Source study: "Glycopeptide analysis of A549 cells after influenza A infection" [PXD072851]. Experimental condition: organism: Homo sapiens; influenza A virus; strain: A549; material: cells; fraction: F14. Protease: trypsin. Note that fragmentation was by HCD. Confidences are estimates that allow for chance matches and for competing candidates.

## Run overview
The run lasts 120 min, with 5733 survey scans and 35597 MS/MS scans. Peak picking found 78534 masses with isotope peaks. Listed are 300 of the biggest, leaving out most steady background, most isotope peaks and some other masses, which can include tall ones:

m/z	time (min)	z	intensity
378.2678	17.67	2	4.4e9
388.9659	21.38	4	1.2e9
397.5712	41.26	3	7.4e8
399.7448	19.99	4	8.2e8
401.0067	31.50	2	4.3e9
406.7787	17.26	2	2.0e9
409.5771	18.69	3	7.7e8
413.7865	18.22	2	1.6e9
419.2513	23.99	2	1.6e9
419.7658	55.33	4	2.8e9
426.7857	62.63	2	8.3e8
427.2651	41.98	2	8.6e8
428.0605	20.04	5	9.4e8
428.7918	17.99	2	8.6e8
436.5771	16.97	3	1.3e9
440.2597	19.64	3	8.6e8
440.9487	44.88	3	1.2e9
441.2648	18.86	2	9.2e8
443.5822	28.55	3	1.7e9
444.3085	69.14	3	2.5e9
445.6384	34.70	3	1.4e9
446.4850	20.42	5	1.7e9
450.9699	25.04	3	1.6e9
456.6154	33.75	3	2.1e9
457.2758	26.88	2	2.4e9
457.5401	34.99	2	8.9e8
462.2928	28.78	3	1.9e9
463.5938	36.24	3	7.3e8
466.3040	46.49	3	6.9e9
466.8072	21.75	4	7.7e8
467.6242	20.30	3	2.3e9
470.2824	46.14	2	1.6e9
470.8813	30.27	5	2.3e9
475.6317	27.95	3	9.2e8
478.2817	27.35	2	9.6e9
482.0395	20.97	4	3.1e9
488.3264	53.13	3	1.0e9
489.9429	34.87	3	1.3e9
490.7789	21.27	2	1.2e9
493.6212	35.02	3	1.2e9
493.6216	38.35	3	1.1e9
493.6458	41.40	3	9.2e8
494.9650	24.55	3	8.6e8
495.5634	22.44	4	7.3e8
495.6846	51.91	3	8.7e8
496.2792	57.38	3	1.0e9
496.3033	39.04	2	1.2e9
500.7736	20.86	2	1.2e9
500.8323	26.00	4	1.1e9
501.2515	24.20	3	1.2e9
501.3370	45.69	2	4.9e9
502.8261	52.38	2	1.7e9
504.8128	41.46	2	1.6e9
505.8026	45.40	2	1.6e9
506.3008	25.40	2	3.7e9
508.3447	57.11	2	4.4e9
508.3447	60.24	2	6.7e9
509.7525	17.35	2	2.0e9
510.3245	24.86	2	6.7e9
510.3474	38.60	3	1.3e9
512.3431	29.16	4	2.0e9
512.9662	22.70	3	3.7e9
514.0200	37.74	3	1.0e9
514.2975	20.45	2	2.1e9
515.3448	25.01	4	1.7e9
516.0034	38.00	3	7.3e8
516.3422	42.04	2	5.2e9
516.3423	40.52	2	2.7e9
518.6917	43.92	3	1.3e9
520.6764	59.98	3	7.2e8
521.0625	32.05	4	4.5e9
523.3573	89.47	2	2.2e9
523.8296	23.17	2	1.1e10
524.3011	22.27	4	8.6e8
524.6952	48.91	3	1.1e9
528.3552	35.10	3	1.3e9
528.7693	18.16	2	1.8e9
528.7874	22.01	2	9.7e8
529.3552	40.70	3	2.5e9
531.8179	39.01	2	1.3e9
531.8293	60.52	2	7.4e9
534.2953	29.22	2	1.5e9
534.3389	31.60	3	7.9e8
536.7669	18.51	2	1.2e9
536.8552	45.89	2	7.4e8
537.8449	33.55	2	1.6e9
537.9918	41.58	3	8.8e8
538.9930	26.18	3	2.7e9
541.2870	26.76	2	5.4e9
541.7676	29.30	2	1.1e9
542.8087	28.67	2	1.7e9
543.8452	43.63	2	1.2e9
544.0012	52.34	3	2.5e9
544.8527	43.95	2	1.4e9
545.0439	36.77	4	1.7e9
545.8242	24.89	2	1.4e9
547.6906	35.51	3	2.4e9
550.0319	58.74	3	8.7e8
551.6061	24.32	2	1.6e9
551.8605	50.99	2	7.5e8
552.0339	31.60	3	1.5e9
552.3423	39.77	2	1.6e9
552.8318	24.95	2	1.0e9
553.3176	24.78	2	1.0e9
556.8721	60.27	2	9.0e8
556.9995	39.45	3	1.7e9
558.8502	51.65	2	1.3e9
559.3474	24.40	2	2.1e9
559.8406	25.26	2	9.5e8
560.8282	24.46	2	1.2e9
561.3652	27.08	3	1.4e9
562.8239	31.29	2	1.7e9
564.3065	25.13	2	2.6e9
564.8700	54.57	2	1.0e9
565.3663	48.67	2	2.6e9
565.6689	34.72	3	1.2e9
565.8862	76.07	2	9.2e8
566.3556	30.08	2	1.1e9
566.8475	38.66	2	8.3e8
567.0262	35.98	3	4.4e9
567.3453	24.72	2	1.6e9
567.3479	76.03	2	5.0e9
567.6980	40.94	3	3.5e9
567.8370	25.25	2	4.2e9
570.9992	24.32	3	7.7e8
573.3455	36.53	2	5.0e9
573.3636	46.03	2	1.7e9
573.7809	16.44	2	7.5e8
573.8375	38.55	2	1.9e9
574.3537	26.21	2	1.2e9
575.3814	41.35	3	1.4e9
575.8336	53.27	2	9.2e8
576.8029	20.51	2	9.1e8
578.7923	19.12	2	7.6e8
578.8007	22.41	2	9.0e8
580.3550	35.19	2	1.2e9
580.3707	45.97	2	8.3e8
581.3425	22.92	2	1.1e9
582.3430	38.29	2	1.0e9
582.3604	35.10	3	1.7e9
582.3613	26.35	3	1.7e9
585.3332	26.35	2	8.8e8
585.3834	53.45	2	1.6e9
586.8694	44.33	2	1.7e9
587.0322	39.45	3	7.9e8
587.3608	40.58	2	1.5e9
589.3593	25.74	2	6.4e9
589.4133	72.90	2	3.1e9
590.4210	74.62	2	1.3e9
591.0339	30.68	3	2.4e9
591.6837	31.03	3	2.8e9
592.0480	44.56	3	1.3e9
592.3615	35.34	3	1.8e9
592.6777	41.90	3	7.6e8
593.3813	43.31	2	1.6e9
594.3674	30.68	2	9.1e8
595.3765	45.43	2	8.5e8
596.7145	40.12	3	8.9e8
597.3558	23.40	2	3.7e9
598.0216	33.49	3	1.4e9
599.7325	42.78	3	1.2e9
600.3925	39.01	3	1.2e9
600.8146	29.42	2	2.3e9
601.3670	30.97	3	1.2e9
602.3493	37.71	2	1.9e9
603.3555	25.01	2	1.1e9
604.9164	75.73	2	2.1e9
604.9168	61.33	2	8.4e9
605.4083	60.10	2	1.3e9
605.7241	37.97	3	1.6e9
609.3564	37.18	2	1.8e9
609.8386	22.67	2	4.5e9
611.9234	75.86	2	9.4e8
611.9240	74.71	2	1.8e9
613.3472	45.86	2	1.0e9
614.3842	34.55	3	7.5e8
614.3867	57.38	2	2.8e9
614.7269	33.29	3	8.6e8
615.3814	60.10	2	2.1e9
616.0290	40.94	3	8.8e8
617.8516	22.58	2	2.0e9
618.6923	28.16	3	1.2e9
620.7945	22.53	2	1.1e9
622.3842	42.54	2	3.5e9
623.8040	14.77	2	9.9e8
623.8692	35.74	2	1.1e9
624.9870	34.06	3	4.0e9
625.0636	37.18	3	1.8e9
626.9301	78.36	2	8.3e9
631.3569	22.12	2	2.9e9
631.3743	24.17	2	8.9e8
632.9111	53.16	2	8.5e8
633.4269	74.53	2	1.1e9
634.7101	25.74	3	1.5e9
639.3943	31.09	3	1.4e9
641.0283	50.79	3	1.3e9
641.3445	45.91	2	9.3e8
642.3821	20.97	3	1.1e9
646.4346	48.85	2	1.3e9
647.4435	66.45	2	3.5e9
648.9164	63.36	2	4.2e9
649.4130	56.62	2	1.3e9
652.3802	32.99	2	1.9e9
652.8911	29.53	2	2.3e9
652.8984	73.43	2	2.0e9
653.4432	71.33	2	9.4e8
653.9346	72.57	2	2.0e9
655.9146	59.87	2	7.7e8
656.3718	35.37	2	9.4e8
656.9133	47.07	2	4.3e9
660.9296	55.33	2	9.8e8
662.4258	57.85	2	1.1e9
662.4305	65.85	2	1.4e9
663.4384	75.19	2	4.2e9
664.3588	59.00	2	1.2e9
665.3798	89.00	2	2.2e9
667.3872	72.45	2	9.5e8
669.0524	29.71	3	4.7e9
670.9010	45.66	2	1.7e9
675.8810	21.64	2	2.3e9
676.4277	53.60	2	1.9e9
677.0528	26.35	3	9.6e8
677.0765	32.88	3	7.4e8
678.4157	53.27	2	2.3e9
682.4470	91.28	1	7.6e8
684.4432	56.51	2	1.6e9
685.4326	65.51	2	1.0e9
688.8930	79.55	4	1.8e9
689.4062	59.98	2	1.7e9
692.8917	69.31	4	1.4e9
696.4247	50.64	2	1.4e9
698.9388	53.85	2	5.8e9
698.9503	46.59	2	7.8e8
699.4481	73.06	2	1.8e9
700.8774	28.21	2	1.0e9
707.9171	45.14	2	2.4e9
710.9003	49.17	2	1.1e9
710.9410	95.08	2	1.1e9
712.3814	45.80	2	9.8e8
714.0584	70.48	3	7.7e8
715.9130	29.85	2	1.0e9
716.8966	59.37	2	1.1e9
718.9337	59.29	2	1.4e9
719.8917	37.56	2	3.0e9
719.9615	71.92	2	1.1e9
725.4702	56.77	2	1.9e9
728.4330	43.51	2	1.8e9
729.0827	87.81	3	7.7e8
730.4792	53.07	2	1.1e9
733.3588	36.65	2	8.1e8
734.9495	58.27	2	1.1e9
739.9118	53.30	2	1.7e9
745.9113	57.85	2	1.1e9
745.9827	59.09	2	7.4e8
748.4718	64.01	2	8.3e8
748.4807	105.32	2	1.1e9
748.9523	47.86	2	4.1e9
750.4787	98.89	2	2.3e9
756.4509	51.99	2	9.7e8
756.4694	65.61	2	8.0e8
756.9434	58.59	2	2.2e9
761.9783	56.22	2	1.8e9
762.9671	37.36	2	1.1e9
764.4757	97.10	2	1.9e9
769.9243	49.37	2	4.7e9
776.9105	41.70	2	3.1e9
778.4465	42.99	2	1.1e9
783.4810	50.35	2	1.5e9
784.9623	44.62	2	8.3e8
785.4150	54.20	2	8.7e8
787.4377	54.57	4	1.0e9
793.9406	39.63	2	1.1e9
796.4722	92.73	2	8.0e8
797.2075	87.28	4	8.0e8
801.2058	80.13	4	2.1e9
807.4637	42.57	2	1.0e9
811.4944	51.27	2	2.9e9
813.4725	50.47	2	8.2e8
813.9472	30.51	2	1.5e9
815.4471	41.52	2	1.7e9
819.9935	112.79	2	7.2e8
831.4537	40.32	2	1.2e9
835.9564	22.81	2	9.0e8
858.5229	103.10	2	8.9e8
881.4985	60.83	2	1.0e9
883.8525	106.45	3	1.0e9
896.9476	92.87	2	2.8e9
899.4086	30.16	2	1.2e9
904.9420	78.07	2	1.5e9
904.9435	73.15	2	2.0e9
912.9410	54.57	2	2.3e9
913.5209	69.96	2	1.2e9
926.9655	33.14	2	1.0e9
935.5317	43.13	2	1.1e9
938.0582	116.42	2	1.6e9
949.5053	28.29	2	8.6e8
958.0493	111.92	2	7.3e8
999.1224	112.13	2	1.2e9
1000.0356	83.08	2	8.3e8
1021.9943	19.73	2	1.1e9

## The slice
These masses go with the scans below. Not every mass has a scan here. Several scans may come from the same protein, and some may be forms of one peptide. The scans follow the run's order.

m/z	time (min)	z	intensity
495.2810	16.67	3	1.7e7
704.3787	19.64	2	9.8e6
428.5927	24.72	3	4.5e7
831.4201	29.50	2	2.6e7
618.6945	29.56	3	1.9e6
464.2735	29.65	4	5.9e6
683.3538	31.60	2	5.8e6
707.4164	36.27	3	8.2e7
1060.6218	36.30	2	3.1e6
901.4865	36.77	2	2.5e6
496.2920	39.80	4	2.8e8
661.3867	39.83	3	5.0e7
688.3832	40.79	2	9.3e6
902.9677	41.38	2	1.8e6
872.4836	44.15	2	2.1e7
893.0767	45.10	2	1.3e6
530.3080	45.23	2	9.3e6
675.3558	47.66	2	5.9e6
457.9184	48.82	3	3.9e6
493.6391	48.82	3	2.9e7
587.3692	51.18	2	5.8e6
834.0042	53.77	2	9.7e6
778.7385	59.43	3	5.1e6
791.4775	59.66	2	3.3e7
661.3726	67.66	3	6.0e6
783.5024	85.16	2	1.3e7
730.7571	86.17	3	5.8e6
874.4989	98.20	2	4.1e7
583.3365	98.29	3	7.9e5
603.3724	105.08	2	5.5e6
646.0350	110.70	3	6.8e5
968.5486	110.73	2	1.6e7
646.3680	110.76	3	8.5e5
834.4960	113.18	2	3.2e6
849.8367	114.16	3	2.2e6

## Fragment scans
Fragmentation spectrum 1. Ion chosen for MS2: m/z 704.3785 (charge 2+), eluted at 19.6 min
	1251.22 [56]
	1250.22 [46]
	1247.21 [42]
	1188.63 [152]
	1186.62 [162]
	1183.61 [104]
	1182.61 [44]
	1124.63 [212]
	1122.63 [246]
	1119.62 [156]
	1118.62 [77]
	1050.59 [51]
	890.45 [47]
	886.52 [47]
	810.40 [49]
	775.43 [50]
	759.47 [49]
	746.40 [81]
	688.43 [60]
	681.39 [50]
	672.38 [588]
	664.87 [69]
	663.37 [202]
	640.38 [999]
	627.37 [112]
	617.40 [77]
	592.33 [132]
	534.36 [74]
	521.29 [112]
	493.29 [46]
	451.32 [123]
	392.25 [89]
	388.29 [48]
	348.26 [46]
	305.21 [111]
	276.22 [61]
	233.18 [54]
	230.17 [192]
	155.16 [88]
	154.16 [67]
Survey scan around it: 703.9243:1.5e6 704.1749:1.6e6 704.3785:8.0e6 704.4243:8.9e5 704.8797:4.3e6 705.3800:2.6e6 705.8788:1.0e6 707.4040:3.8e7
Peak labels: cleaved tag = 305.21, b1 = 392.25, y1 = 451.32, a2 = 493.29, b2 = 521.29, y2-CH4SO = 534.36, b3 = 592.33, b4 = 663.37, precursor-CH4SO++ = 672.38, y3-CH4SO = 681.39, b5-CH4SO = 746.40, b5 = 810.40
Proposed peptide: (tmtpro)-SEAAM(ox)M(ox)K(tmtpro) - fairly high, 90%

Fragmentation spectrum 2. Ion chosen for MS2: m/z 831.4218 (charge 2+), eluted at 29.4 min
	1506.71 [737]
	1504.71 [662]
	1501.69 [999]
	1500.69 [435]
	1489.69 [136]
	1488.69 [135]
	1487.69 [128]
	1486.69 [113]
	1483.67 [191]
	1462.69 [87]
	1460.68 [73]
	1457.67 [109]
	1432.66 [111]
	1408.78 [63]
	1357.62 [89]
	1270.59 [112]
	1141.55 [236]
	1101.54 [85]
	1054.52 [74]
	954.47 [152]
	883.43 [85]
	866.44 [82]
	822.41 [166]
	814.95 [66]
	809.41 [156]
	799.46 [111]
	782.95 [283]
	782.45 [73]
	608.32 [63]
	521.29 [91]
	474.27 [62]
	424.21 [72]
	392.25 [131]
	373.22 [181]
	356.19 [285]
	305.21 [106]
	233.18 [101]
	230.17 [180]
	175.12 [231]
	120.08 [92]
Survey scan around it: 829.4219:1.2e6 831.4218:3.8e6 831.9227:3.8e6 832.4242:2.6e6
Peak labels: imm. F = 120.08, y1 = 175.12, cleaved tag = 305.21, y3-NH3 = 356.19, y3 = 373.22, b1 = 392.25, y4 = 474.27, b2 = 521.29, b3 = 608.32, precursor-H2O++ = 822.41, y8 = 866.44, b6 = 883.43, b7 = 954.47, y10 = 1054.52, b8 = 1101.54, y11 = 1141.55, y12 = 1270.59
Proposed peptide: (tmtpro)-SESSTSAFSTPTR - high, 99%

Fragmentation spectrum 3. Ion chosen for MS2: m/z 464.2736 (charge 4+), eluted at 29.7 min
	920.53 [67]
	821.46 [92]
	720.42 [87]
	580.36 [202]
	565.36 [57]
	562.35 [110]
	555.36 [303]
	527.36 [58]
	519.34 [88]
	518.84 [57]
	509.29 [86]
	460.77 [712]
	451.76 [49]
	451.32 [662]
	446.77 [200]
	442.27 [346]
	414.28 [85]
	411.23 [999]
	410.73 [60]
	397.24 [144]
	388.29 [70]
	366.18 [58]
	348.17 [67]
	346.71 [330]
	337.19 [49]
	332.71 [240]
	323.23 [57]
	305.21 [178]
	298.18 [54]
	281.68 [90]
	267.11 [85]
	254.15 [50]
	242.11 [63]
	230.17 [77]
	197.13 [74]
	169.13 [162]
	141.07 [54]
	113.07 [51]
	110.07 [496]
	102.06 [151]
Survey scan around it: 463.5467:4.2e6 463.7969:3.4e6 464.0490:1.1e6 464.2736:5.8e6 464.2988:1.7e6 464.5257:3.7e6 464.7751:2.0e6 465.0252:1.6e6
Peak labels: imm. E = 102.06, imm. H = 110.07, internal VP-CO = 169.13, internal VP = 197.13, internal PVG = 254.15, internal HE = 267.11, y2-H2O++ = 281.68, cleaved tag = 305.21, b3++ = 346.71, internal HEV-H2O = 348.17, internal HEV = 366.18, b4++ = 411.23, a1 = 414.28, b1 = 442.27, y1 = 451.32, b5-H2O++ = 451.76, b5++ = 460.77, b6++ = 509.29, a2 = 527.36, b2 = 555.36, y2-H2O = 562.35, y2 = 580.36, y4-H2O = 720.42, b4 = 821.46, b5 = 920.53
Proposed peptide: (tmtpro)-HIHEVPVGTEK(tmtpro) - high, 99%

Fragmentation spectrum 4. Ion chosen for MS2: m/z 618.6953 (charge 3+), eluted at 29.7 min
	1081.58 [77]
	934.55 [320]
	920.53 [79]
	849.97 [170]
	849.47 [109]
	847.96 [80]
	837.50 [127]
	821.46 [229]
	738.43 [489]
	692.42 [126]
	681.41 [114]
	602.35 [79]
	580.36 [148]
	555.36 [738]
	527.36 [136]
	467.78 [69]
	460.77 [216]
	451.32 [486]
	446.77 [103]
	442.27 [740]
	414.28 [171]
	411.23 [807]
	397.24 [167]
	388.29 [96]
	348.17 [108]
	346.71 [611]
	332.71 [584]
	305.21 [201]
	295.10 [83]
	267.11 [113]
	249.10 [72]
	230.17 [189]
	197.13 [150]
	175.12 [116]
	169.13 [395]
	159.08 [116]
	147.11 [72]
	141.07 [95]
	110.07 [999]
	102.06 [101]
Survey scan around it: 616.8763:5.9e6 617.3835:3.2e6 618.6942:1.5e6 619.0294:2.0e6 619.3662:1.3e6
Same neutral mass as scan 3, at another charge and at about the same time. Recurring here: that scan's b2, b3++, b4, b4++, b5, b5++, y1 and y2.
Peak labels: imm. E = 102.06, imm. H = 110.07, internal GT-H2O = 141.07, internal GT = 159.08, internal VP-CO = 169.13, internal VP = 197.13, internal HE-H2O = 249.10, internal HE = 267.11, cleaved tag = 305.21, b3++ = 346.71, b4++ = 411.23, a1 = 414.28, b1 = 442.27, y1 = 451.32, b5++ = 460.77, y6++ = 467.78, a2 = 527.36, b2 = 555.36, y2 = 580.36, y3 = 681.41, b3 = 692.42, y4 = 738.43, b4 = 821.46, y5 = 837.50, b5 = 920.53, y6 = 934.55
Proposed peptide: (tmtpro)-HIHEVPVGTEK(tmtpro) - high, 99%

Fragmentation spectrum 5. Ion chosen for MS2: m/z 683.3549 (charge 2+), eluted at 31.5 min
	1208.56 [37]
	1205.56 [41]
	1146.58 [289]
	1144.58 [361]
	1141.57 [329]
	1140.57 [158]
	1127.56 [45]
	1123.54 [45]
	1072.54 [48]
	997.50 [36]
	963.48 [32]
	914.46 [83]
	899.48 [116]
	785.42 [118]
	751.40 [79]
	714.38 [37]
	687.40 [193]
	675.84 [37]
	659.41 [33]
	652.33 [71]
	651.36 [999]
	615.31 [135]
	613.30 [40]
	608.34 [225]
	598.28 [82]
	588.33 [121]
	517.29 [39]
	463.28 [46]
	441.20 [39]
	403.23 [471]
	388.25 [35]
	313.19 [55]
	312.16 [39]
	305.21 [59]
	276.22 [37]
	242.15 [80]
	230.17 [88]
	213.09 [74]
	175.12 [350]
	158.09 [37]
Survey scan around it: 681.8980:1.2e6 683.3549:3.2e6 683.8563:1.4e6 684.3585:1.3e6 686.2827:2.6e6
Peak labels: y1-NH3 = 158.09, y1 = 175.12, cleaved tag = 305.21, internal VPD = 312.16, y3 = 403.23, internal PDVE = 441.20, b2-CH4SO = 517.29, b3-CH4SO = 588.33, y5-NH3 = 598.28, y5 = 615.31, precursor-CH4SO++ = 651.36, b3 = 652.33, b4-CH4SO = 687.40, y6 = 714.38, b4 = 751.40, y7 = 785.42, b6-CH4SO = 899.48, y8 = 914.46, b6 = 963.48
Proposed peptide: (tmtpro)-M(ox)EAVPDVER - high, 99%

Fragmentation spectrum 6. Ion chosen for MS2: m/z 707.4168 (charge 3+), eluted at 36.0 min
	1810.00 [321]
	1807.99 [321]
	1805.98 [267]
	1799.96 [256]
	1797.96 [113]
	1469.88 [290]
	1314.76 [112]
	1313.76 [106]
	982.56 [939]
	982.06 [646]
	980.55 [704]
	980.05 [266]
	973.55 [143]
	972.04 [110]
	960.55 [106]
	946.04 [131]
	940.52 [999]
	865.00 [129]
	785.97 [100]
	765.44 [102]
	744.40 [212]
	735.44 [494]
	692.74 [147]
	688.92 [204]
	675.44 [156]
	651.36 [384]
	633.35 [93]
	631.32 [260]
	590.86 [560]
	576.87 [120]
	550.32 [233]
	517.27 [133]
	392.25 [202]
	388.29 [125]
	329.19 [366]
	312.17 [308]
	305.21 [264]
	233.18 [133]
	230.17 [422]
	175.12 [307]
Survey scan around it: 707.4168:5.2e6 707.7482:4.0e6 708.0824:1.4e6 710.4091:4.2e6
Peak labels: y1 = 175.12, cleaved tag = 305.21, y3-NH3 = 312.17, y3 = 329.19, b1 = 392.25, y5 = 517.27, b3 = 550.32, b6++ = 590.86, y6 = 631.32, b4-H2O = 633.35, b4 = 651.36, b8++ = 688.92, y11++ = 735.44, y7 = 744.40, y12++ = 785.97, y14++ = 865.00, y9 = 940.52, y11 = 1469.88
Proposed peptide: (tmtpro)-SGTTPK(tmtpro)PVINSTPGR - high, 99%

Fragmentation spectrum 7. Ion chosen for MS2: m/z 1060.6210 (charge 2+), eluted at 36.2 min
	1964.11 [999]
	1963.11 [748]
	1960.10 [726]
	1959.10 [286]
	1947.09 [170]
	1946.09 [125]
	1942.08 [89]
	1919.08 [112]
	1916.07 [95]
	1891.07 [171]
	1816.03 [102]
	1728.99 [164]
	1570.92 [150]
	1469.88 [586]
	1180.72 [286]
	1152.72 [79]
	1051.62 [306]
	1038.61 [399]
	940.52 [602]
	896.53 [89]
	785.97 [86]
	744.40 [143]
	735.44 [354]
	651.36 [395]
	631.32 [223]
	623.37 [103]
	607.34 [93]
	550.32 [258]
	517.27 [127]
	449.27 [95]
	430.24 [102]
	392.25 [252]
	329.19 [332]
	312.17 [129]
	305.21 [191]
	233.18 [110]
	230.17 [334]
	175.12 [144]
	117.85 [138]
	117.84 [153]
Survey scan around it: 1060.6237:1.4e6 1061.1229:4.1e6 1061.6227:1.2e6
The same neutral mass as scan 6, at another charge and at about the same time. Shared peaks include that scan's y3, y5, y6, y7, y9, y11, y11++ and y12++.
Peak labels: y1 = 175.12, cleaved tag = 305.21, y3-NH3 = 312.17, y3 = 329.19, b1 = 392.25, y4 = 430.24, b2 = 449.27, y5 = 517.27, b3 = 550.32, a4 = 623.37, y6 = 631.32, b4 = 651.36, y11++ = 735.44, y7 = 744.40, y12++ = 785.97, b12++ = 896.53, y9 = 940.52, precursor-H2O++ = 1051.62, a6 = 1152.72, b6 = 1180.72, y11 = 1469.88, y12 = 1570.92, y14 = 1728.99
Proposed peptide: (tmtpro)-SGTTPK(tmtpro)PVINSTPGR - high, 99%

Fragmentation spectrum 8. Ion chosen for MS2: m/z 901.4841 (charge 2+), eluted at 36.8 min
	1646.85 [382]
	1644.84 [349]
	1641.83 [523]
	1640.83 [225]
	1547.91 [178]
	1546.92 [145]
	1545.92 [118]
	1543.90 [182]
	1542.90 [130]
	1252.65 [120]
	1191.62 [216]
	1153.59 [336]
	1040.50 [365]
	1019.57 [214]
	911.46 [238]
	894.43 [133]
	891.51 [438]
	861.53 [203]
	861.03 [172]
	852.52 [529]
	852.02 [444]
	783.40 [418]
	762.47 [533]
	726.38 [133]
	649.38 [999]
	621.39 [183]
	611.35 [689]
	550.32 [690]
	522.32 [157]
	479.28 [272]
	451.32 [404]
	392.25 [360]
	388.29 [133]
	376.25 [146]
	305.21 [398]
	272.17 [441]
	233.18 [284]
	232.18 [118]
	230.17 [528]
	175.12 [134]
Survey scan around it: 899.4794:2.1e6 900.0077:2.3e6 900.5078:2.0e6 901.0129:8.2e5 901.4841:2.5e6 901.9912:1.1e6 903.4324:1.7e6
Peak labels: cleaved tag = 305.21, b1 = 392.25, y1 = 451.32, b2 = 479.28, a3 = 522.32, b3 = 550.32, y2 = 611.35, a4 = 621.39, b4 = 649.38, y3 = 726.38, b5 = 762.47, y4 = 783.40, b6 = 891.51, y5-NH3 = 894.43, y5 = 911.46, b7 = 1019.57, y6 = 1040.50, y7 = 1153.59, b9 = 1191.62, y8 = 1252.65
Proposed peptide: (tmtpro)-SSAVIEQGDC(cam)K(tmtpro) - high, 99%

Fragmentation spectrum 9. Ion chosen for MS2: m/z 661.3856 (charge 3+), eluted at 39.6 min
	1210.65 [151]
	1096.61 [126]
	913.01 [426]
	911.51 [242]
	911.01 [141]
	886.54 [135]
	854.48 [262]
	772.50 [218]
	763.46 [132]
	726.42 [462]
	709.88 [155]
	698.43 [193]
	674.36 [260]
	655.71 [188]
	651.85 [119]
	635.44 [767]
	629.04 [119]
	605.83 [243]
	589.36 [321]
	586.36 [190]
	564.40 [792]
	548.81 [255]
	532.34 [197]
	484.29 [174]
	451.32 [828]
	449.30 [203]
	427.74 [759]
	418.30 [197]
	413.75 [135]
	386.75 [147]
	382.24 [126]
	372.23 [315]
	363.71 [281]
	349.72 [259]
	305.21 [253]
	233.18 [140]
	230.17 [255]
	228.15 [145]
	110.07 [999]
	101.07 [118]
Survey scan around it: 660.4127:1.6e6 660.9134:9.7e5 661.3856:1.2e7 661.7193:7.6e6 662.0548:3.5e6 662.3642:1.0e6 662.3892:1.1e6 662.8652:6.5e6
Peak labels: imm. Q = 101.07, imm. H = 110.07, cleaved tag = 305.21, b4++ = 363.71, y4++ = 386.75, b1 = 418.30, b5++ = 427.74, y1 = 451.32, b6++ = 484.29, b2 = 532.34, b7++ = 548.81, y2 = 564.40, b3 = 589.36, b8++ = 605.83, y3 = 635.44, precursor-NH3+++ = 655.71, b9++ = 674.36, a4 = 698.43, b10++ = 709.88, b4 = 726.42, y4 = 772.50, b5 = 854.48, y5 = 886.54, b7 = 1096.61, b8 = 1210.65
Proposed peptide: (tmtpro)-LNGHQLENHALK(tmtpro) - high, 99%

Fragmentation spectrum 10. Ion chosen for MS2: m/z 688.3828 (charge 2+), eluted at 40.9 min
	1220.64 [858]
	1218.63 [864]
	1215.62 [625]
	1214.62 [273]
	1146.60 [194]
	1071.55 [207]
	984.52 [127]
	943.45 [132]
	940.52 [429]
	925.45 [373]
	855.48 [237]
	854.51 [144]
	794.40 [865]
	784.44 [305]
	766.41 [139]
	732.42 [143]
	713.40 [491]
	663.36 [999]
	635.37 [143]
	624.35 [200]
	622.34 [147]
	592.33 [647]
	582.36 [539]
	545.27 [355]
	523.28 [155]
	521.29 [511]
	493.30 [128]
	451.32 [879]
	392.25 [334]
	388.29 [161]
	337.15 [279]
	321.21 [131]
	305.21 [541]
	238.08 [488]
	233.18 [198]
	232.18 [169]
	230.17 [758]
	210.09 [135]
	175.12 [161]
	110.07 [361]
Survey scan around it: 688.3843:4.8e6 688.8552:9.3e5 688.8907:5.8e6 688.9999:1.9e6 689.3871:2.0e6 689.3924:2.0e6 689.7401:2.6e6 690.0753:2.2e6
Against scan 1, the neutral mass is about 31.99 Da lighter. The peaks in common include scan 1's b1, b2, b3, b4 and y1.
Peak labels: cleaved tag = 305.21, b1 = 392.25, y1 = 451.32, a2 = 493.30, b2 = 521.29, y2 = 582.36, b3 = 592.33, a4 = 635.37, b4 = 663.36, y3 = 713.40, a5 = 766.41, y4 = 784.44, b5 = 794.40, y5 = 855.48, b6 = 925.45, y6 = 984.52
Proposed peptide: (tmtpro)-SEAAMMK(tmtpro) - high, 99%

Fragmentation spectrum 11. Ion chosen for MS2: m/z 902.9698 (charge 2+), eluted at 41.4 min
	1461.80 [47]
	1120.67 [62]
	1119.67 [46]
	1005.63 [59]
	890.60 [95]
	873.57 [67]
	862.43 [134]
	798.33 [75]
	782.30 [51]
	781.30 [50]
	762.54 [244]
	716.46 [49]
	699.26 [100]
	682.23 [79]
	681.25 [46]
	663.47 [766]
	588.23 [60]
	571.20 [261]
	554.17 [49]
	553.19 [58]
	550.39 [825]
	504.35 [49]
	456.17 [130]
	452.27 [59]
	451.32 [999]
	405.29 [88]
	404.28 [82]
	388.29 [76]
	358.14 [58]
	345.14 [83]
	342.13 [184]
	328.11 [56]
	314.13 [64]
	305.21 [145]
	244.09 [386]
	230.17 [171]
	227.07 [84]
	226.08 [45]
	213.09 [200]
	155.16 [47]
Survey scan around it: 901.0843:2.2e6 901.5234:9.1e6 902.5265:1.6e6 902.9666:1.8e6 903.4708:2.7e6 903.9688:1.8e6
Peak labels: internal PD = 213.09, b2-H2O = 226.08, b2-NH3 = 227.07, b2 = 244.09, cleaved tag = 305.21, internal TPD = 314.13, b3-NH3 = 328.11, internal PDE = 342.13, b3 = 345.14, internal NDQ = 358.14, y1 = 451.32, internal PDEN = 456.17, y2 = 550.39, internal PDEND = 571.20, y3 = 663.47, internal PDENDQ = 699.26, y4 = 762.54, b7-H2O = 782.30, y5-NH3 = 873.57, y5 = 890.60, y6 = 1005.63, y7 = 1119.67, y7 M+1 = 1120.67
Proposed peptide: DQTPDENDQVIVK(tmtpro) - high, 99%

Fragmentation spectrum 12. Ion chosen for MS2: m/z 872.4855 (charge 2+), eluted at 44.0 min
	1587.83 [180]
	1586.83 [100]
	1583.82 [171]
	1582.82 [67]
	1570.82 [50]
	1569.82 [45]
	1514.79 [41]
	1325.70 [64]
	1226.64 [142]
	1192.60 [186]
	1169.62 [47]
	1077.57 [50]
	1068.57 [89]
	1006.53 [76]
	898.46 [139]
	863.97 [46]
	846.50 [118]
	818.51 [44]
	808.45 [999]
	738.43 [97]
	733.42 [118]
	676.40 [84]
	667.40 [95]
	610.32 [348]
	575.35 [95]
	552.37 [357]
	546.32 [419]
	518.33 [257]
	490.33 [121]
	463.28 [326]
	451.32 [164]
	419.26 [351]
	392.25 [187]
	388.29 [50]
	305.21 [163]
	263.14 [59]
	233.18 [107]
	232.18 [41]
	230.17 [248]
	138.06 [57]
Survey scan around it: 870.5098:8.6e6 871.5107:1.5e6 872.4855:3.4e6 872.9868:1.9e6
Peak labels: cleaved tag = 305.21, b1 = 419.26, y1 = 451.32, a2 = 490.33, b2 = 518.33, y2 = 552.37, b3 = 575.35, y3 = 667.40, b4 = 676.40, b5 = 733.42, y4 = 738.43, a6 = 818.51, b6 = 846.50, precursor-NH3++ = 863.97, y5 = 898.46, b7 = 1006.53, y7 = 1068.57, b8 = 1077.57, y8 = 1169.62, b9 = 1192.60, y9 = 1226.64, y10 = 1325.70
Proposed peptide: (tmtpro)-NVGTGLC(cam)ADTK(tmtpro) - high, 99%

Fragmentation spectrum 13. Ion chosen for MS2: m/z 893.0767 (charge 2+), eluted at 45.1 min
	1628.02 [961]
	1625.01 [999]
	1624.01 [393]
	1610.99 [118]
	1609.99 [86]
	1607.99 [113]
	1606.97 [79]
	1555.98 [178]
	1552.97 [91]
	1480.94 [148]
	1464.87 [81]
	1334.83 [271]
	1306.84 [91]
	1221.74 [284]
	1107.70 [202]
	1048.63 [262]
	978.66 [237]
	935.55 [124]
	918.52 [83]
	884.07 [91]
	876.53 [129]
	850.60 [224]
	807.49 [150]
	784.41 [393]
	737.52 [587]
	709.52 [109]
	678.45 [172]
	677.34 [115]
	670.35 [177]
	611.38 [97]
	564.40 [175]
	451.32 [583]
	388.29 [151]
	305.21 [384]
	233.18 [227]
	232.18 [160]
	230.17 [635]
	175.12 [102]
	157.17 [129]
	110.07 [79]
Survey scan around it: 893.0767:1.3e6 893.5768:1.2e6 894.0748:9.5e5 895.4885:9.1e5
Peak labels: cleaved tag = 305.21, y1 = 451.32, y2 = 564.40, b5++ = 611.38, y3 = 678.45, a1 = 709.52, b1 = 737.52, y4 = 807.49, b2 = 850.60, precursor-H2O++ = 884.07, y5-NH3 = 918.52, y5 = 935.55, b3 = 978.66, y6 = 1048.63, b4 = 1107.70, b5 = 1221.74, a6 = 1306.84, b6 = 1334.83
Proposed peptide: (tmtpro)-K(tmtpro)LQENLK(tmtpro) - high, 99%

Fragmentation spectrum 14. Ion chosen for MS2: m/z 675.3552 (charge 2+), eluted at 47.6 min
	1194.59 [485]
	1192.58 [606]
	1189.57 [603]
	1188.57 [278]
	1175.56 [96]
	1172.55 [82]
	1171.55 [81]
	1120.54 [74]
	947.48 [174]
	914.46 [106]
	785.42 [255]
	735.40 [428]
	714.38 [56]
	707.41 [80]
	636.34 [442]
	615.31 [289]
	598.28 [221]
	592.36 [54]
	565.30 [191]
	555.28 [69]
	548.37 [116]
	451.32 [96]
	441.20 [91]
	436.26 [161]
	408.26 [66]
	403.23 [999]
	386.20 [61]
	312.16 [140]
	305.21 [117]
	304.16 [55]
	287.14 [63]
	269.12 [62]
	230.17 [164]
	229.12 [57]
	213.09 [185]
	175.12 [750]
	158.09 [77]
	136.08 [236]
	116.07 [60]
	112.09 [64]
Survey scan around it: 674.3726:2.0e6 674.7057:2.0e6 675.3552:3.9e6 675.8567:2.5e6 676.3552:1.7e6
Relative to scan 5, the neutral mass is about 16.00 Da lighter. Recurring here: that scan's y1, y3, y5, y6, y7 and y8. Shifted by that mass: scan 5's b3 to 636.34, b4 to 735.40, b6 to 947.48.
Peak labels: imm. R-NH3 = 112.09, y1-NH3 = 158.09, y1 = 175.12, internal PD = 213.09, internal VE = 229.12, y2-NH3 = 287.14, y2 = 304.16, cleaved tag = 305.21, internal VPD = 312.16, y3-NH3 = 386.20, y3 = 403.23, a1 = 408.26, b1 = 436.26, internal PDVE = 441.20, b2 = 565.30, y5-NH3 = 598.28, y5 = 615.31, b3 = 636.34, a4 = 707.41, y6 = 714.38, b4 = 735.40, y7 = 785.42, y8 = 914.46, b6 = 947.48
Proposed peptide: (tmtpro)-MEAVPDVER - high, 99%

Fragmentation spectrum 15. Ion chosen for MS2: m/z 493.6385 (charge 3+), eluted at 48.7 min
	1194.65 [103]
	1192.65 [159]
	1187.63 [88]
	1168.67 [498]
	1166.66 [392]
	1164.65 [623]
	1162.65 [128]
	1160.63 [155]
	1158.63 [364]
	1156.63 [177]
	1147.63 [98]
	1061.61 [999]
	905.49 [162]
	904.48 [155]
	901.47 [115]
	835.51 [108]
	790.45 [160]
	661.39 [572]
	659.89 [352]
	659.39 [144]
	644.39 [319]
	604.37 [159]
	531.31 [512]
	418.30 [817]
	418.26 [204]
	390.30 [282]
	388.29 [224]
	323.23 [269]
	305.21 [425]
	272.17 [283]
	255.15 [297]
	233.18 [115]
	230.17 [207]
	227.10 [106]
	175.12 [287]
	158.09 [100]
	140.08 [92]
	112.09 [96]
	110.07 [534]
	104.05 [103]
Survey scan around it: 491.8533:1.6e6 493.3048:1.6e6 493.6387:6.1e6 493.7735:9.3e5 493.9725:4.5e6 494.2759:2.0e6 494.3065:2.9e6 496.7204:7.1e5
Peak labels: imm. M = 104.05, imm. R-NH3 = 112.09, y1-NH3 = 158.09, y1 = 175.12, internal PE = 227.10, y2-NH3 = 255.15, y2 = 272.17, cleaved tag = 305.21, a1 = 390.30, y4++ = 418.26, b1 = 418.30, y6++ = 531.31, b5++ = 604.37, b3 = 644.39, internal PEMK(tmtpro) = 790.45, y4 = 835.51, y6 = 1061.61
Proposed peptide: (tmtpro)-LPEMK(tmtpro)PR - fairly high, 95%

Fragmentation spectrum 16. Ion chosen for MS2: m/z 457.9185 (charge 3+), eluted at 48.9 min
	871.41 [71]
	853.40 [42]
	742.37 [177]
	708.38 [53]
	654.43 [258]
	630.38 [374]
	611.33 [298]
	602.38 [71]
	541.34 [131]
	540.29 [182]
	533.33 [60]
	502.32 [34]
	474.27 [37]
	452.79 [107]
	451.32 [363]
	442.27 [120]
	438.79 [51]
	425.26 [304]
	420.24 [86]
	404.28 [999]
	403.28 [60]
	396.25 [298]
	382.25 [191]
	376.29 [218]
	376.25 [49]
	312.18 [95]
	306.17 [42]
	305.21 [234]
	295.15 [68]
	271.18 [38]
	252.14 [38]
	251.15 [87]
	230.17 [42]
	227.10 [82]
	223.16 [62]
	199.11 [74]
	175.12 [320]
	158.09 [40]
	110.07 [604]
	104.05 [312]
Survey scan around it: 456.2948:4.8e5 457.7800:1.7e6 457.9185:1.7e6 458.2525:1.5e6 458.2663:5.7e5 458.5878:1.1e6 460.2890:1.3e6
Peak labels: imm. M = 104.05, imm. H = 110.07, y1-NH3 = 158.09, y1 = 175.12, internal PE-CO = 199.11, internal LH-CO = 223.16, internal PE = 227.10, internal LH = 251.15, y2-NH3 = 295.15, cleaved tag = 305.21, y5++ = 306.17, y2 = 312.18, a1 = 376.29, b1 = 404.28, y3 = 425.26, y4 = 540.29, a3 = 602.38, y5 = 611.33, b3 = 630.38, y6 = 742.37, y7-H2O = 853.40, y7 = 871.41
Proposed peptide: (tmtpro)-VPEMADLHR - high, 99%

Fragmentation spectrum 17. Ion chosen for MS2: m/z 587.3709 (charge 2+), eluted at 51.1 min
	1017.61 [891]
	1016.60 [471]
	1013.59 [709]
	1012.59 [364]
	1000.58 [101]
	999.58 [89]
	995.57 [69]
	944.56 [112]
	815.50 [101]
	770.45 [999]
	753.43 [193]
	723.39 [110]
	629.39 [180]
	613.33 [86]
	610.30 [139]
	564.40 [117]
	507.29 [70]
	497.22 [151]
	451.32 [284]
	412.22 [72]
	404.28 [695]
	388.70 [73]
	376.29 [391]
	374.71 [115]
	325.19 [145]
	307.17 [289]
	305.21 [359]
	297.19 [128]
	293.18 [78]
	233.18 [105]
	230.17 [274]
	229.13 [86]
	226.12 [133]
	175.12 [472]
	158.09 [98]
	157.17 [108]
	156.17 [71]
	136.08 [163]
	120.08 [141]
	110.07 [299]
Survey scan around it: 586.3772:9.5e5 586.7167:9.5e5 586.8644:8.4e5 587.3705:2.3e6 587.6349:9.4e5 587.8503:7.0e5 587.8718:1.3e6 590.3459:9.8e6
Peak labels: y1-NH3 = 158.09, y1 = 175.12, internal PAG = 226.12, y2-NH3 = 229.13, y6-NH3++ = 293.18, cleaved tag = 305.21, internal PAGV = 325.19, a1 = 376.29, b1 = 404.28, internal PAGVS = 412.22, b4 = 629.39, y8-NH3 = 753.43, y8 = 770.45, b6 = 815.50
Proposed peptide: (tmtpro)-VPAGVSLAR - high, 98%

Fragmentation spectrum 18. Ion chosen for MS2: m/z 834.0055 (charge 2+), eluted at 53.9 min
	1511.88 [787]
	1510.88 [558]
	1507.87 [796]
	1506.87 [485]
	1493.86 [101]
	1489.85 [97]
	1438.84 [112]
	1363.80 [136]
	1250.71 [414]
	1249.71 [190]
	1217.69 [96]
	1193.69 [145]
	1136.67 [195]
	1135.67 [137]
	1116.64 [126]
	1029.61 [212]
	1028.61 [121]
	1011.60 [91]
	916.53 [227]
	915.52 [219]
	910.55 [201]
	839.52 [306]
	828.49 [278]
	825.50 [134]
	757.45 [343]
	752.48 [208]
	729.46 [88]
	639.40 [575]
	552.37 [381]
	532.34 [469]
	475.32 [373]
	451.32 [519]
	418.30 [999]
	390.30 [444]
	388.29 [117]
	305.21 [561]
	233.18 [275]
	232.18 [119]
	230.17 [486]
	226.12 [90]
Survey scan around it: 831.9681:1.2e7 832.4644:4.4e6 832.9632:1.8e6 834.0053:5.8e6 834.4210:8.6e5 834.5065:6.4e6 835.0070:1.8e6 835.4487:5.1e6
Peak labels: internal PQ = 226.12, cleaved tag = 305.21, a1 = 390.30, b1 = 418.30, y1 = 451.32, b2 = 475.32, b3 = 532.34, y2 = 552.37, y3 = 639.40, a5 = 729.46, y4 = 752.48, b5 = 757.45, b6 = 828.49, y5 = 839.52, y6 = 910.55, b7 = 915.52, b7 M+1 = 916.53, b8 = 1028.61, y8 = 1135.67, y10 = 1249.71
Proposed peptide: (tmtpro)-LGGPQASLSTK(tmtpro) - high, 99%

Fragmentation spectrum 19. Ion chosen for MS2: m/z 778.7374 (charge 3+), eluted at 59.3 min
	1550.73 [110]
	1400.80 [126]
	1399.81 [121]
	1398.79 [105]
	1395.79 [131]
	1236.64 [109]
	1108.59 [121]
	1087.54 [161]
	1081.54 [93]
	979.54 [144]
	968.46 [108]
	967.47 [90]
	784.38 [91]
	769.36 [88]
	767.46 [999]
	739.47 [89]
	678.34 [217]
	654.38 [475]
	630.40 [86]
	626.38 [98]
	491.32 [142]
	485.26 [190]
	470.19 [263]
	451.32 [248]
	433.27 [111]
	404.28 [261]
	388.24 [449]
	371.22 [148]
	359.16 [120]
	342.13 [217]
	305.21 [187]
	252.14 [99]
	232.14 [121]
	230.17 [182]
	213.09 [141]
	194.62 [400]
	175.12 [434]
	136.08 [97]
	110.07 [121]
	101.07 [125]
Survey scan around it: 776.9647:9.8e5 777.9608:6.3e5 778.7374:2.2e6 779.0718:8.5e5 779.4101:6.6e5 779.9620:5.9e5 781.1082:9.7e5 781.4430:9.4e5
Peak labels: imm. Q = 101.07, imm. Y = 136.08, y1 = 175.12, y3++ = 194.62, internal PD = 213.09, y4++ = 252.14, cleaved tag = 305.21, internal PDE = 342.13, y3-NH3 = 371.22, y3 = 388.24, b1 = 404.28, internal PDEQ = 470.19, y4-H2O = 485.26, b2 = 491.32, a3 = 626.38, b3 = 654.38, y12++ = 678.34, a4 = 739.47, b4 = 767.46, y7-NH3 = 769.36, y14++ = 784.38, y9-H2O = 967.47, y9-NH3 = 968.46, b6 = 979.54, y10-NH3 = 1081.54, b7 = 1108.59, b8 = 1236.64, y14-NH3 = 1550.73
Proposed peptide: (tmtpro)-VSYIPDEQIAQGPEN(deam)GRR - high, 99%

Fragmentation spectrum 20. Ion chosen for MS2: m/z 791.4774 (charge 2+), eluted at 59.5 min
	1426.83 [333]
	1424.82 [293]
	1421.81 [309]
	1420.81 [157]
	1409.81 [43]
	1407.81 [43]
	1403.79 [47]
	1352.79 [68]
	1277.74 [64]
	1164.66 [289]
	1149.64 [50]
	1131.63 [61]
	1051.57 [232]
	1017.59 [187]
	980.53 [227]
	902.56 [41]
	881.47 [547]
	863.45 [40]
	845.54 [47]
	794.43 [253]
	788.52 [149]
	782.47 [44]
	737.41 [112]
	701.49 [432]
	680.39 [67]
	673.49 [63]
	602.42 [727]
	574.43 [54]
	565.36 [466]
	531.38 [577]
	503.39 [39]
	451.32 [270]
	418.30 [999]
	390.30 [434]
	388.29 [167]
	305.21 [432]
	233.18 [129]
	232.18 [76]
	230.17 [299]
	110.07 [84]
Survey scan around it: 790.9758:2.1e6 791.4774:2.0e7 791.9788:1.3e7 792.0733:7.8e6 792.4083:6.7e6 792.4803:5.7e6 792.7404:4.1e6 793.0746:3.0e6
Peak labels: cleaved tag = 305.21, a1 = 390.30, b1 = 418.30, y1 = 451.32, a2 = 503.39, b2 = 531.38, y2 = 565.36, a3 = 574.43, b3 = 602.42, a4 = 673.49, y3 = 680.39, b4 = 701.49, y4 = 737.41, precursor-H2O++ = 782.47, b5 = 788.52, y5 = 794.43, b6 = 845.54, y6-H2O = 863.45, y6 = 881.47, b7 = 902.56, y7 = 980.53, b8 = 1017.59, y8 = 1051.57, b9 = 1131.63, y9 = 1164.66
Proposed peptide: (tmtpro)-ILAVSGGDNK(tmtpro) - high, 99%

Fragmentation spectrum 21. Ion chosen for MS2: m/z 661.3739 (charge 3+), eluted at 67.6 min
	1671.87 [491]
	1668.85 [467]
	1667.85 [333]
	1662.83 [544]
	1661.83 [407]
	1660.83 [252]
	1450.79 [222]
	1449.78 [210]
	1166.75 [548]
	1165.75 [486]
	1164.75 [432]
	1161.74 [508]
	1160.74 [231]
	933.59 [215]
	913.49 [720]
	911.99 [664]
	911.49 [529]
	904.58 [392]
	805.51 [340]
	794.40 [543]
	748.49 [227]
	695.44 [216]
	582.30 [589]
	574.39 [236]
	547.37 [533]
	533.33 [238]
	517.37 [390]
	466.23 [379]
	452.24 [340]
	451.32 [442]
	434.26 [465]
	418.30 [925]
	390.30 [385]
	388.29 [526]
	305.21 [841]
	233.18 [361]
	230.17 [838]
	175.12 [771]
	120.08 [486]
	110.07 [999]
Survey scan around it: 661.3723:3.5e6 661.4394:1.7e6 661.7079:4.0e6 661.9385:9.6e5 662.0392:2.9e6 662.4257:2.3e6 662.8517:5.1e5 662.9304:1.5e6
Peak labels: imm. F = 120.08, y1 = 175.12, cleaved tag = 305.21, b1 = 434.26, b2 = 533.33, y4 = 582.30, y9 = 1449.78, y9 M+1 = 1450.79
Proposed peptide: (tmtpro)-EVSFSNK(tmtpro)PYFR - fairly high, 90%

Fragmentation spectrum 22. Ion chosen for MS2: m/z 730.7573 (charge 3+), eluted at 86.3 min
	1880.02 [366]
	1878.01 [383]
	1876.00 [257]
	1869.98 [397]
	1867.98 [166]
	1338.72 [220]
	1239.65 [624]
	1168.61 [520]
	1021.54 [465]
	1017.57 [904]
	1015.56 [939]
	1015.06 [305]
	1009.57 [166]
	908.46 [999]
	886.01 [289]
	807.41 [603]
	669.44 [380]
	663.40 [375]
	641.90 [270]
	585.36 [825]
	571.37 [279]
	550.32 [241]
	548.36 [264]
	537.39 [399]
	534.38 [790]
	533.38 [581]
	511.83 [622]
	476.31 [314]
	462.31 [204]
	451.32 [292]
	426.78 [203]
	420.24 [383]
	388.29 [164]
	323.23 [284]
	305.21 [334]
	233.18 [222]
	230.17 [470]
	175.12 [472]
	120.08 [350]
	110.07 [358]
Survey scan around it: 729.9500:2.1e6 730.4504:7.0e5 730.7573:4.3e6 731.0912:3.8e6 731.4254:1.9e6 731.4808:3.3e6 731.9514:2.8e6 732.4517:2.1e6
Peak labels: imm. F = 120.08, y1 = 175.12, cleaved tag = 305.21, b1 = 420.24, b2++ = 426.78, b3++ = 476.31, b4++ = 511.83, b5++ = 585.36, b6++ = 641.90, y9 = 807.41, y15++ = 886.01, y10 = 908.46, y11 = 1021.54, y12 = 1168.61, y13 = 1239.65, y14 = 1338.72
Proposed peptide: (tmtpro)-DK(tmtpro)VAFITGGGSGIGFR - high, 99%

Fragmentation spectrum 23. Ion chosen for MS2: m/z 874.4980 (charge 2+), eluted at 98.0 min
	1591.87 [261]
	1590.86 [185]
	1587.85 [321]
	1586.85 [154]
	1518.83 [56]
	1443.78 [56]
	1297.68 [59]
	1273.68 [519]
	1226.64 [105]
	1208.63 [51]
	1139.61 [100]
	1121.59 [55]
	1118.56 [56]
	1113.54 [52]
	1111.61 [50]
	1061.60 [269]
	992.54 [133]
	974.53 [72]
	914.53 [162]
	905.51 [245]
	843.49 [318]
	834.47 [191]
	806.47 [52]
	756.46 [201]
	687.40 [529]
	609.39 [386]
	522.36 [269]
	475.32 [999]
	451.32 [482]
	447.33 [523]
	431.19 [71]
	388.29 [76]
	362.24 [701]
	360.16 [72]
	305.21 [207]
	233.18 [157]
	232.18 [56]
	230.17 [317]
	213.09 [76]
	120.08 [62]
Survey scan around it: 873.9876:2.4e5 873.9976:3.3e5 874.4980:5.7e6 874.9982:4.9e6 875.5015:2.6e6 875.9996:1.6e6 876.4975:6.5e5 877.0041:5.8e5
Peak labels: imm. F = 120.08, internal PD = 213.09, cleaved tag = 305.21, internal PDF = 360.16, b1 = 362.24, internal PDFA = 431.19, a2 = 447.33, y1 = 451.32, b2 = 475.32, y2 = 522.36, y3 = 609.39, b4 = 687.40, y4 = 756.46, a5 = 806.47, b5 = 834.47, y5 = 843.49, b6 = 905.51, y6 = 914.53, b7-H2O = 974.53, b7 = 992.54, y7 = 1061.60, a8 = 1111.61, b8-H2O = 1121.59, b8 = 1139.61, b9-H2O = 1208.63, b9 = 1226.64, y9 = 1273.68, b10 = 1297.68
Proposed peptide: (tmtpro)-GLPDFASFSAK(tmtpro) - high, 99%

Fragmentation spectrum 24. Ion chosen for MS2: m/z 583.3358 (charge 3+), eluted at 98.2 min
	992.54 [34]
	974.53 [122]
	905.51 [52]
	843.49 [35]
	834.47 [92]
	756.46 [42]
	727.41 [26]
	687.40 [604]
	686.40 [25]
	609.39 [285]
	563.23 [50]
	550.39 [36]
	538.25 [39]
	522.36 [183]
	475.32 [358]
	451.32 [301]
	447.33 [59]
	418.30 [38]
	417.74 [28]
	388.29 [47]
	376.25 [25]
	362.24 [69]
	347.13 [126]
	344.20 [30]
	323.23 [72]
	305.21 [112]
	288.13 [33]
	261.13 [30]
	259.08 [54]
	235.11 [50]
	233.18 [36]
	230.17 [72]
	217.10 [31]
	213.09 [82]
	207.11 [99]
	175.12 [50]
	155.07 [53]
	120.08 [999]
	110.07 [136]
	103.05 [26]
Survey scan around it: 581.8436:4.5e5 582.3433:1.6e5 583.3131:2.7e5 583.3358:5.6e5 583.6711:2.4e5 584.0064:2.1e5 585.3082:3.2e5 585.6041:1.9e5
The same neutral mass as scan 23, in a different charge state and at about the same time. Shared peaks include that scan's b5, b6, b7, y1, y2, y3, y4 and y5.
Peak labels: imm. F = 120.08, internal SF-CO = 207.11, internal PD = 213.09, internal SF-H2O = 217.10, internal SF = 235.11, cleaved tag = 305.21, b1 = 362.24, a2 = 447.33, y1 = 451.32, b2 = 475.32, y2 = 522.36, y3 = 609.39, b4 = 687.40, y4 = 756.46, b5 = 834.47, y5 = 843.49, b6 = 905.51, b7-H2O = 974.53, b7 = 992.54
Proposed peptide: (tmtpro)-GLPDFASFSAK(tmtpro) - high, 99%

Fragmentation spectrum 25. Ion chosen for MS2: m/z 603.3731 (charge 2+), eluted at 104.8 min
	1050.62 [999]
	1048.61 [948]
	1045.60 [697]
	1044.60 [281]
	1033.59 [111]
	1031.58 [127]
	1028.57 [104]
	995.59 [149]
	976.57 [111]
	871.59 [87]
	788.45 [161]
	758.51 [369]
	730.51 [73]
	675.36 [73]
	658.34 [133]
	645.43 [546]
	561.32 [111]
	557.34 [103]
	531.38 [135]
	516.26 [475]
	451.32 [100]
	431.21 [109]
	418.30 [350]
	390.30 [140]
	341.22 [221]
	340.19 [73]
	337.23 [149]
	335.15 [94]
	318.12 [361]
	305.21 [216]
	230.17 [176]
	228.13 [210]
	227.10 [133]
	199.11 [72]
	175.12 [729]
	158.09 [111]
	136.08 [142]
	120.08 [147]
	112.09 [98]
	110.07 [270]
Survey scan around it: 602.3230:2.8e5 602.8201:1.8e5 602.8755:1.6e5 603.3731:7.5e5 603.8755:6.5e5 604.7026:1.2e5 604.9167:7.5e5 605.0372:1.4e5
Peak labels: imm. R-NH3 = 112.09, y1-NH3 = 158.09, y1 = 175.12, cleaved tag = 305.21, y2-NH3 = 318.12, y2 = 335.15, internal LNL = 341.22, a1 = 390.30, b1 = 418.30, y3-NH3 = 431.21, b2 = 531.38, y4 = 561.32, b3 = 645.43, y5-NH3 = 658.34, y5 = 675.36, a4 = 730.51, b4 = 758.51, y6 = 788.45, b5 = 871.59
Proposed peptide: (tmtpro)-LLNLLC(cam)R - high, 99%

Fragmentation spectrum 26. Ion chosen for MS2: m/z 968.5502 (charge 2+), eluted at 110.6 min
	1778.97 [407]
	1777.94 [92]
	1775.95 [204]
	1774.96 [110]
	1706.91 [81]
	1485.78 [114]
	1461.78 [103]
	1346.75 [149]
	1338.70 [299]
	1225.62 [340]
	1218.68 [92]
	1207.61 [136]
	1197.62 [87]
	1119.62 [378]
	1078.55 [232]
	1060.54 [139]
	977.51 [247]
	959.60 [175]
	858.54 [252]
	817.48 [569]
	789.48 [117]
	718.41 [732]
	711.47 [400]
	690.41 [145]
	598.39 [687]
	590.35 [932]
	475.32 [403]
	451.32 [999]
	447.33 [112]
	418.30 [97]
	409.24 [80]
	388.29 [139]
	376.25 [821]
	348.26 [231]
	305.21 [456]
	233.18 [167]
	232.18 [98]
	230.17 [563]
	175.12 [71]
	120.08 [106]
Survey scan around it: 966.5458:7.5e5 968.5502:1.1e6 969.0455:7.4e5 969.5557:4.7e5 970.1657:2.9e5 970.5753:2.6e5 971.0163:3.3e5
Peak labels: imm. F = 120.08, cleaved tag = 305.21, a1 = 348.26, b1 = 376.25, a2 = 447.33, y1 = 451.32, b2 = 475.32, b3 = 590.35, y2 = 598.39, a4 = 690.41, y3 = 711.47, b4 = 718.41, a5 = 789.48, b5 = 817.48, y4 = 858.54, y5 = 959.60, b6 = 977.51, b7-H2O = 1060.54, b7 = 1078.55, y6 = 1119.62, a8 = 1197.62, b8-H2O = 1207.61, y7 = 1218.68, b8 = 1225.62, b9 = 1338.70, y8 = 1346.75, y9 = 1461.78, b10 = 1485.78
Proposed peptide: (tmtpro)-AVDQVC(cam)TFLFK(tmtpro) - high, 99%

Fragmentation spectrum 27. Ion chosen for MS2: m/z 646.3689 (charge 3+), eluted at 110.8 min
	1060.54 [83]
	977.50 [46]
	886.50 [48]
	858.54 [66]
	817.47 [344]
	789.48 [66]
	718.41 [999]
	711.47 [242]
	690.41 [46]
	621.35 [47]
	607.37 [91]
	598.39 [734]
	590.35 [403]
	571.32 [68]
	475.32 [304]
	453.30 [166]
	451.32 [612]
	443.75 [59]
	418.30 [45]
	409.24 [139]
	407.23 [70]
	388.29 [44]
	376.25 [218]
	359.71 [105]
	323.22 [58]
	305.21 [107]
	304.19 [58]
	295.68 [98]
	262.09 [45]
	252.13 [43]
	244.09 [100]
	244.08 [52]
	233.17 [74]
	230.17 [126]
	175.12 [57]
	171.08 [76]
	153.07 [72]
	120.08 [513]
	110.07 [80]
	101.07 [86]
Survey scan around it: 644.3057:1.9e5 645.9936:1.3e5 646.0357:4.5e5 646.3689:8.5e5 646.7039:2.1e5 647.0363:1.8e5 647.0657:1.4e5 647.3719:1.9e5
Peak labels: imm. Q = 101.07, imm. F = 120.08, internal C(cam)T-H2O = 244.08, internal DQ = 244.09, internal C(cam)T = 262.09, cleaved tag = 305.21, b1 = 376.25, y1 = 451.32, b2 = 475.32, b3 = 590.35, y2 = 598.39, a4 = 690.41, y3 = 711.47, b4 = 718.41, a5 = 789.48, b5 = 817.47, y4 = 858.54, b6 = 977.50, b7-H2O = 1060.54
Proposed peptide: (tmtpro)-AVDQVC(cam)TFLFK(tmtpro) at M+1 - high, 99%

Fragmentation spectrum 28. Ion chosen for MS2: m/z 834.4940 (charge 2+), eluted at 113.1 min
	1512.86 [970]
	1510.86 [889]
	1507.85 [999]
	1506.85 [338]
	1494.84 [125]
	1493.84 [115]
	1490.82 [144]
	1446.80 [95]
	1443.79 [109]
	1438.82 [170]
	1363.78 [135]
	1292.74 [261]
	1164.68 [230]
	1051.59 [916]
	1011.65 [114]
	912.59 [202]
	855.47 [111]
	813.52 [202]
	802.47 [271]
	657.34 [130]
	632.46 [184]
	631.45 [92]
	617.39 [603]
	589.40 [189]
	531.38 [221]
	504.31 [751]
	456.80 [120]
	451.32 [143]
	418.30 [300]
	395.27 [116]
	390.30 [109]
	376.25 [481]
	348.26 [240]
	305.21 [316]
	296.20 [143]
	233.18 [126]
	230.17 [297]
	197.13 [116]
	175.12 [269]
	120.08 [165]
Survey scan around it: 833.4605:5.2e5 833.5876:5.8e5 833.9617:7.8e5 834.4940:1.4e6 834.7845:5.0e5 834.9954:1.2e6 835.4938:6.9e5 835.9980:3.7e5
Peak labels: imm. F = 120.08, y1 = 175.12, internal PV = 197.13, internal PVV = 296.20, cleaved tag = 305.21, a1 = 348.26, b1 = 376.25, internal PVVV = 395.27, b2 = 504.31, a3 = 589.40, b3 = 617.39, y5 = 657.34, b5 = 813.52, y7 = 855.47, b6 = 912.59, b7 = 1011.65, y9 = 1051.59, y10 = 1164.68, y11 = 1292.74
Proposed peptide: (tmtpro)-AQLPVVVFTFSR - high, 99%

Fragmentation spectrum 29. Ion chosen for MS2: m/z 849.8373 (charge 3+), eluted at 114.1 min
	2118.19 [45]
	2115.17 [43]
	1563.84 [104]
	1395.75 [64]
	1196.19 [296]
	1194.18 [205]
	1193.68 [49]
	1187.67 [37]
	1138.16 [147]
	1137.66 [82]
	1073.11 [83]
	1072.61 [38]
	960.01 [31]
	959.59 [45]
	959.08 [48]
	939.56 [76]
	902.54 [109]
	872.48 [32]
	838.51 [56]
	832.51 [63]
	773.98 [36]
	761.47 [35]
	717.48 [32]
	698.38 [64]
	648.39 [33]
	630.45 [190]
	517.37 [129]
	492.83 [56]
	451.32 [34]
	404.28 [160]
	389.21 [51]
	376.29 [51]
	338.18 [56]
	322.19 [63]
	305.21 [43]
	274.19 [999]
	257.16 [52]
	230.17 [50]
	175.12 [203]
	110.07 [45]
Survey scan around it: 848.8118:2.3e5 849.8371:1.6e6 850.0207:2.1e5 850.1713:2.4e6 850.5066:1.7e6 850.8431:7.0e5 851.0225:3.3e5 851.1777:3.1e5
Peak labels: y1 = 175.12, y2-NH3 = 257.16, y2 = 274.19, cleaved tag = 305.21, a1 = 376.29, y3 = 389.21, b1 = 404.28, b6++ = 492.83, b2 = 517.37, b3 = 630.45, y12++ = 698.38, b12++ = 773.98, b13++ = 838.51, y7 = 872.48, b14++ = 902.54, b15++ = 959.08, y19++ = 1072.61, y19++ M+1 = 1073.11, b18++ = 1137.66, b18++ M+1 = 1138.16, y12 = 1395.75, y14 = 1563.84
Proposed peptide: (tmtpro)-VLLPTRPAPPTVEQILEDVR - high, 99%

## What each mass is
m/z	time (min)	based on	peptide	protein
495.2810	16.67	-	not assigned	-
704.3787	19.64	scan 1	(tmtpro)-SEAAM(ox)M(ox)K(tmtpro)	AAR2
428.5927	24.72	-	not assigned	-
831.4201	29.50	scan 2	(tmtpro)-SESSTSAFSTPTR	PHIP
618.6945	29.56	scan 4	(tmtpro)-HIHEVPVGTEK(tmtpro)	SMC5
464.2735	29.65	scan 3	(tmtpro)-HIHEVPVGTEK(tmtpro)	SMC5
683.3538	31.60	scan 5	(tmtpro)-M(ox)EAVPDVER	UBE2O
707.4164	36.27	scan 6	(tmtpro)-SGTTPK(tmtpro)PVINSTPGR	CDC5L
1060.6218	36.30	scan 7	(tmtpro)-SGTTPK(tmtpro)PVINSTPGR	CDC5L
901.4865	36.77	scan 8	(tmtpro)-SSAVIEQGDC(cam)K(tmtpro)	PHIP
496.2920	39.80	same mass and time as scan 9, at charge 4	(tmtpro)-LNGHQLENHALK(tmtpro)	IGF2BP1
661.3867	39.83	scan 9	(tmtpro)-LNGHQLENHALK(tmtpro)	IGF2BP1
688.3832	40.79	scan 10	(tmtpro)-SEAAMMK(tmtpro)	AAR2
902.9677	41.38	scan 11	DQTPDENDQVIVK(tmtpro)	IGF2BP1
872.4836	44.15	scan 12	(tmtpro)-NVGTGLC(cam)ADTK(tmtpro)	GALNT10
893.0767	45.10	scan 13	(tmtpro)-K(tmtpro)LQENLK(tmtpro)	UBE2O
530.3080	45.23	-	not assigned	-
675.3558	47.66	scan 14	(tmtpro)-MEAVPDVER	UBE2O
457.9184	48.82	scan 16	(tmtpro)-VPEMADLHR	SKIC2
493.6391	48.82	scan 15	(tmtpro)-LPEMK(tmtpro)PR	AAR2
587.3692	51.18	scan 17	(tmtpro)-VPAGVSLAR	GALNT10
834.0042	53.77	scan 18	(tmtpro)-LGGPQASLSTK(tmtpro)	DECR2
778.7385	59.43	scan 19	(tmtpro)-VSYIPDEQIAQGPEN(deam)GRR	IGF2BP1
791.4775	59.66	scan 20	(tmtpro)-ILAVSGGDNK(tmtpro)	SEC13
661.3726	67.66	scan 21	(tmtpro)-EVSFSNK(tmtpro)PYFR	VPS51
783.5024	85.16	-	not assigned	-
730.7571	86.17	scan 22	(tmtpro)-DK(tmtpro)VAFITGGGSGIGFR	DECR2
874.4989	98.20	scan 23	(tmtpro)-GLPDFASFSAK(tmtpro)	DECR2
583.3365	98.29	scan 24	(tmtpro)-GLPDFASFSAK(tmtpro)	DECR2
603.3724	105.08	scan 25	(tmtpro)-LLNLLC(cam)R	AAR2
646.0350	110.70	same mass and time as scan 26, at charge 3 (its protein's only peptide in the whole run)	(tmtpro)-AVDQVC(cam)TFLFK(tmtpro)	RNF113A (rests on one peptide)
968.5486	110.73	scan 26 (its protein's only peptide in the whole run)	(tmtpro)-AVDQVC(cam)TFLFK(tmtpro)	RNF113A (rests on one peptide)
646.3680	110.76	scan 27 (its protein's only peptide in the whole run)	(tmtpro)-AVDQVC(cam)TFLFK(tmtpro) at M+1	RNF113A (rests on one peptide)
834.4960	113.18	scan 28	(tmtpro)-AQLPVVVFTFSR	SKIC2
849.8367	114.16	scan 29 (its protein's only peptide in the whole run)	(tmtpro)-VLLPTRPAPPTVEQILEDVR	C19orf25 (rests on one peptide)

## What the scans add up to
- Scans 1, 10, 15 and 25: 3 peptides of Protein AAR2 homolog (AAR2, Q9Y312). These scans cover residues 195-201 and 277-290 of its 384 residues.
- Scans 2 and 8: 2 peptides of PH-interacting protein (PHIP, Q8WWQ0). These scans cover residues 1471-1483 and 1603-1613 of its 1821 residues.
- Scans 5, 13 and 14: 2 peptides of (E3-independent) E2 ubiquitin-conjugating enzyme (UBE2O, Q9C0C9). These scans cover residues 859-865 and 879-887 of its 1292 residues.
- Scans 9, 11 and 19: 3 peptides of Insulin-like growth factor 2 mRNA-binding protein 1 (IGF2BP1, Q9NZI8). These scans cover residues 139-168 and 526-538 of its 577 residues.
- Scans 12 and 17: 2 peptides of Polypeptide N-acetylgalactosaminyltransferase 10 (GALNT10, Q86SR1). These scans cover residues 380-388 and 465-475 of its 603 residues.
- Scans 16 and 28: 2 peptides of Superkiller complex protein 2 (SKIC2, Q15477). These scans cover residues 565-576 and 723-731 of its 1246 residues.
- Scans 18, 22, 23 and 24: 3 peptides of Peroxisomal 2,4-dienoyl-CoA reductase [(3E)-enoyl-CoA-producing] (DECR2, Q9NUI1). These scans cover residues 28-43, 220-230 and 281-291 of its 292 residues.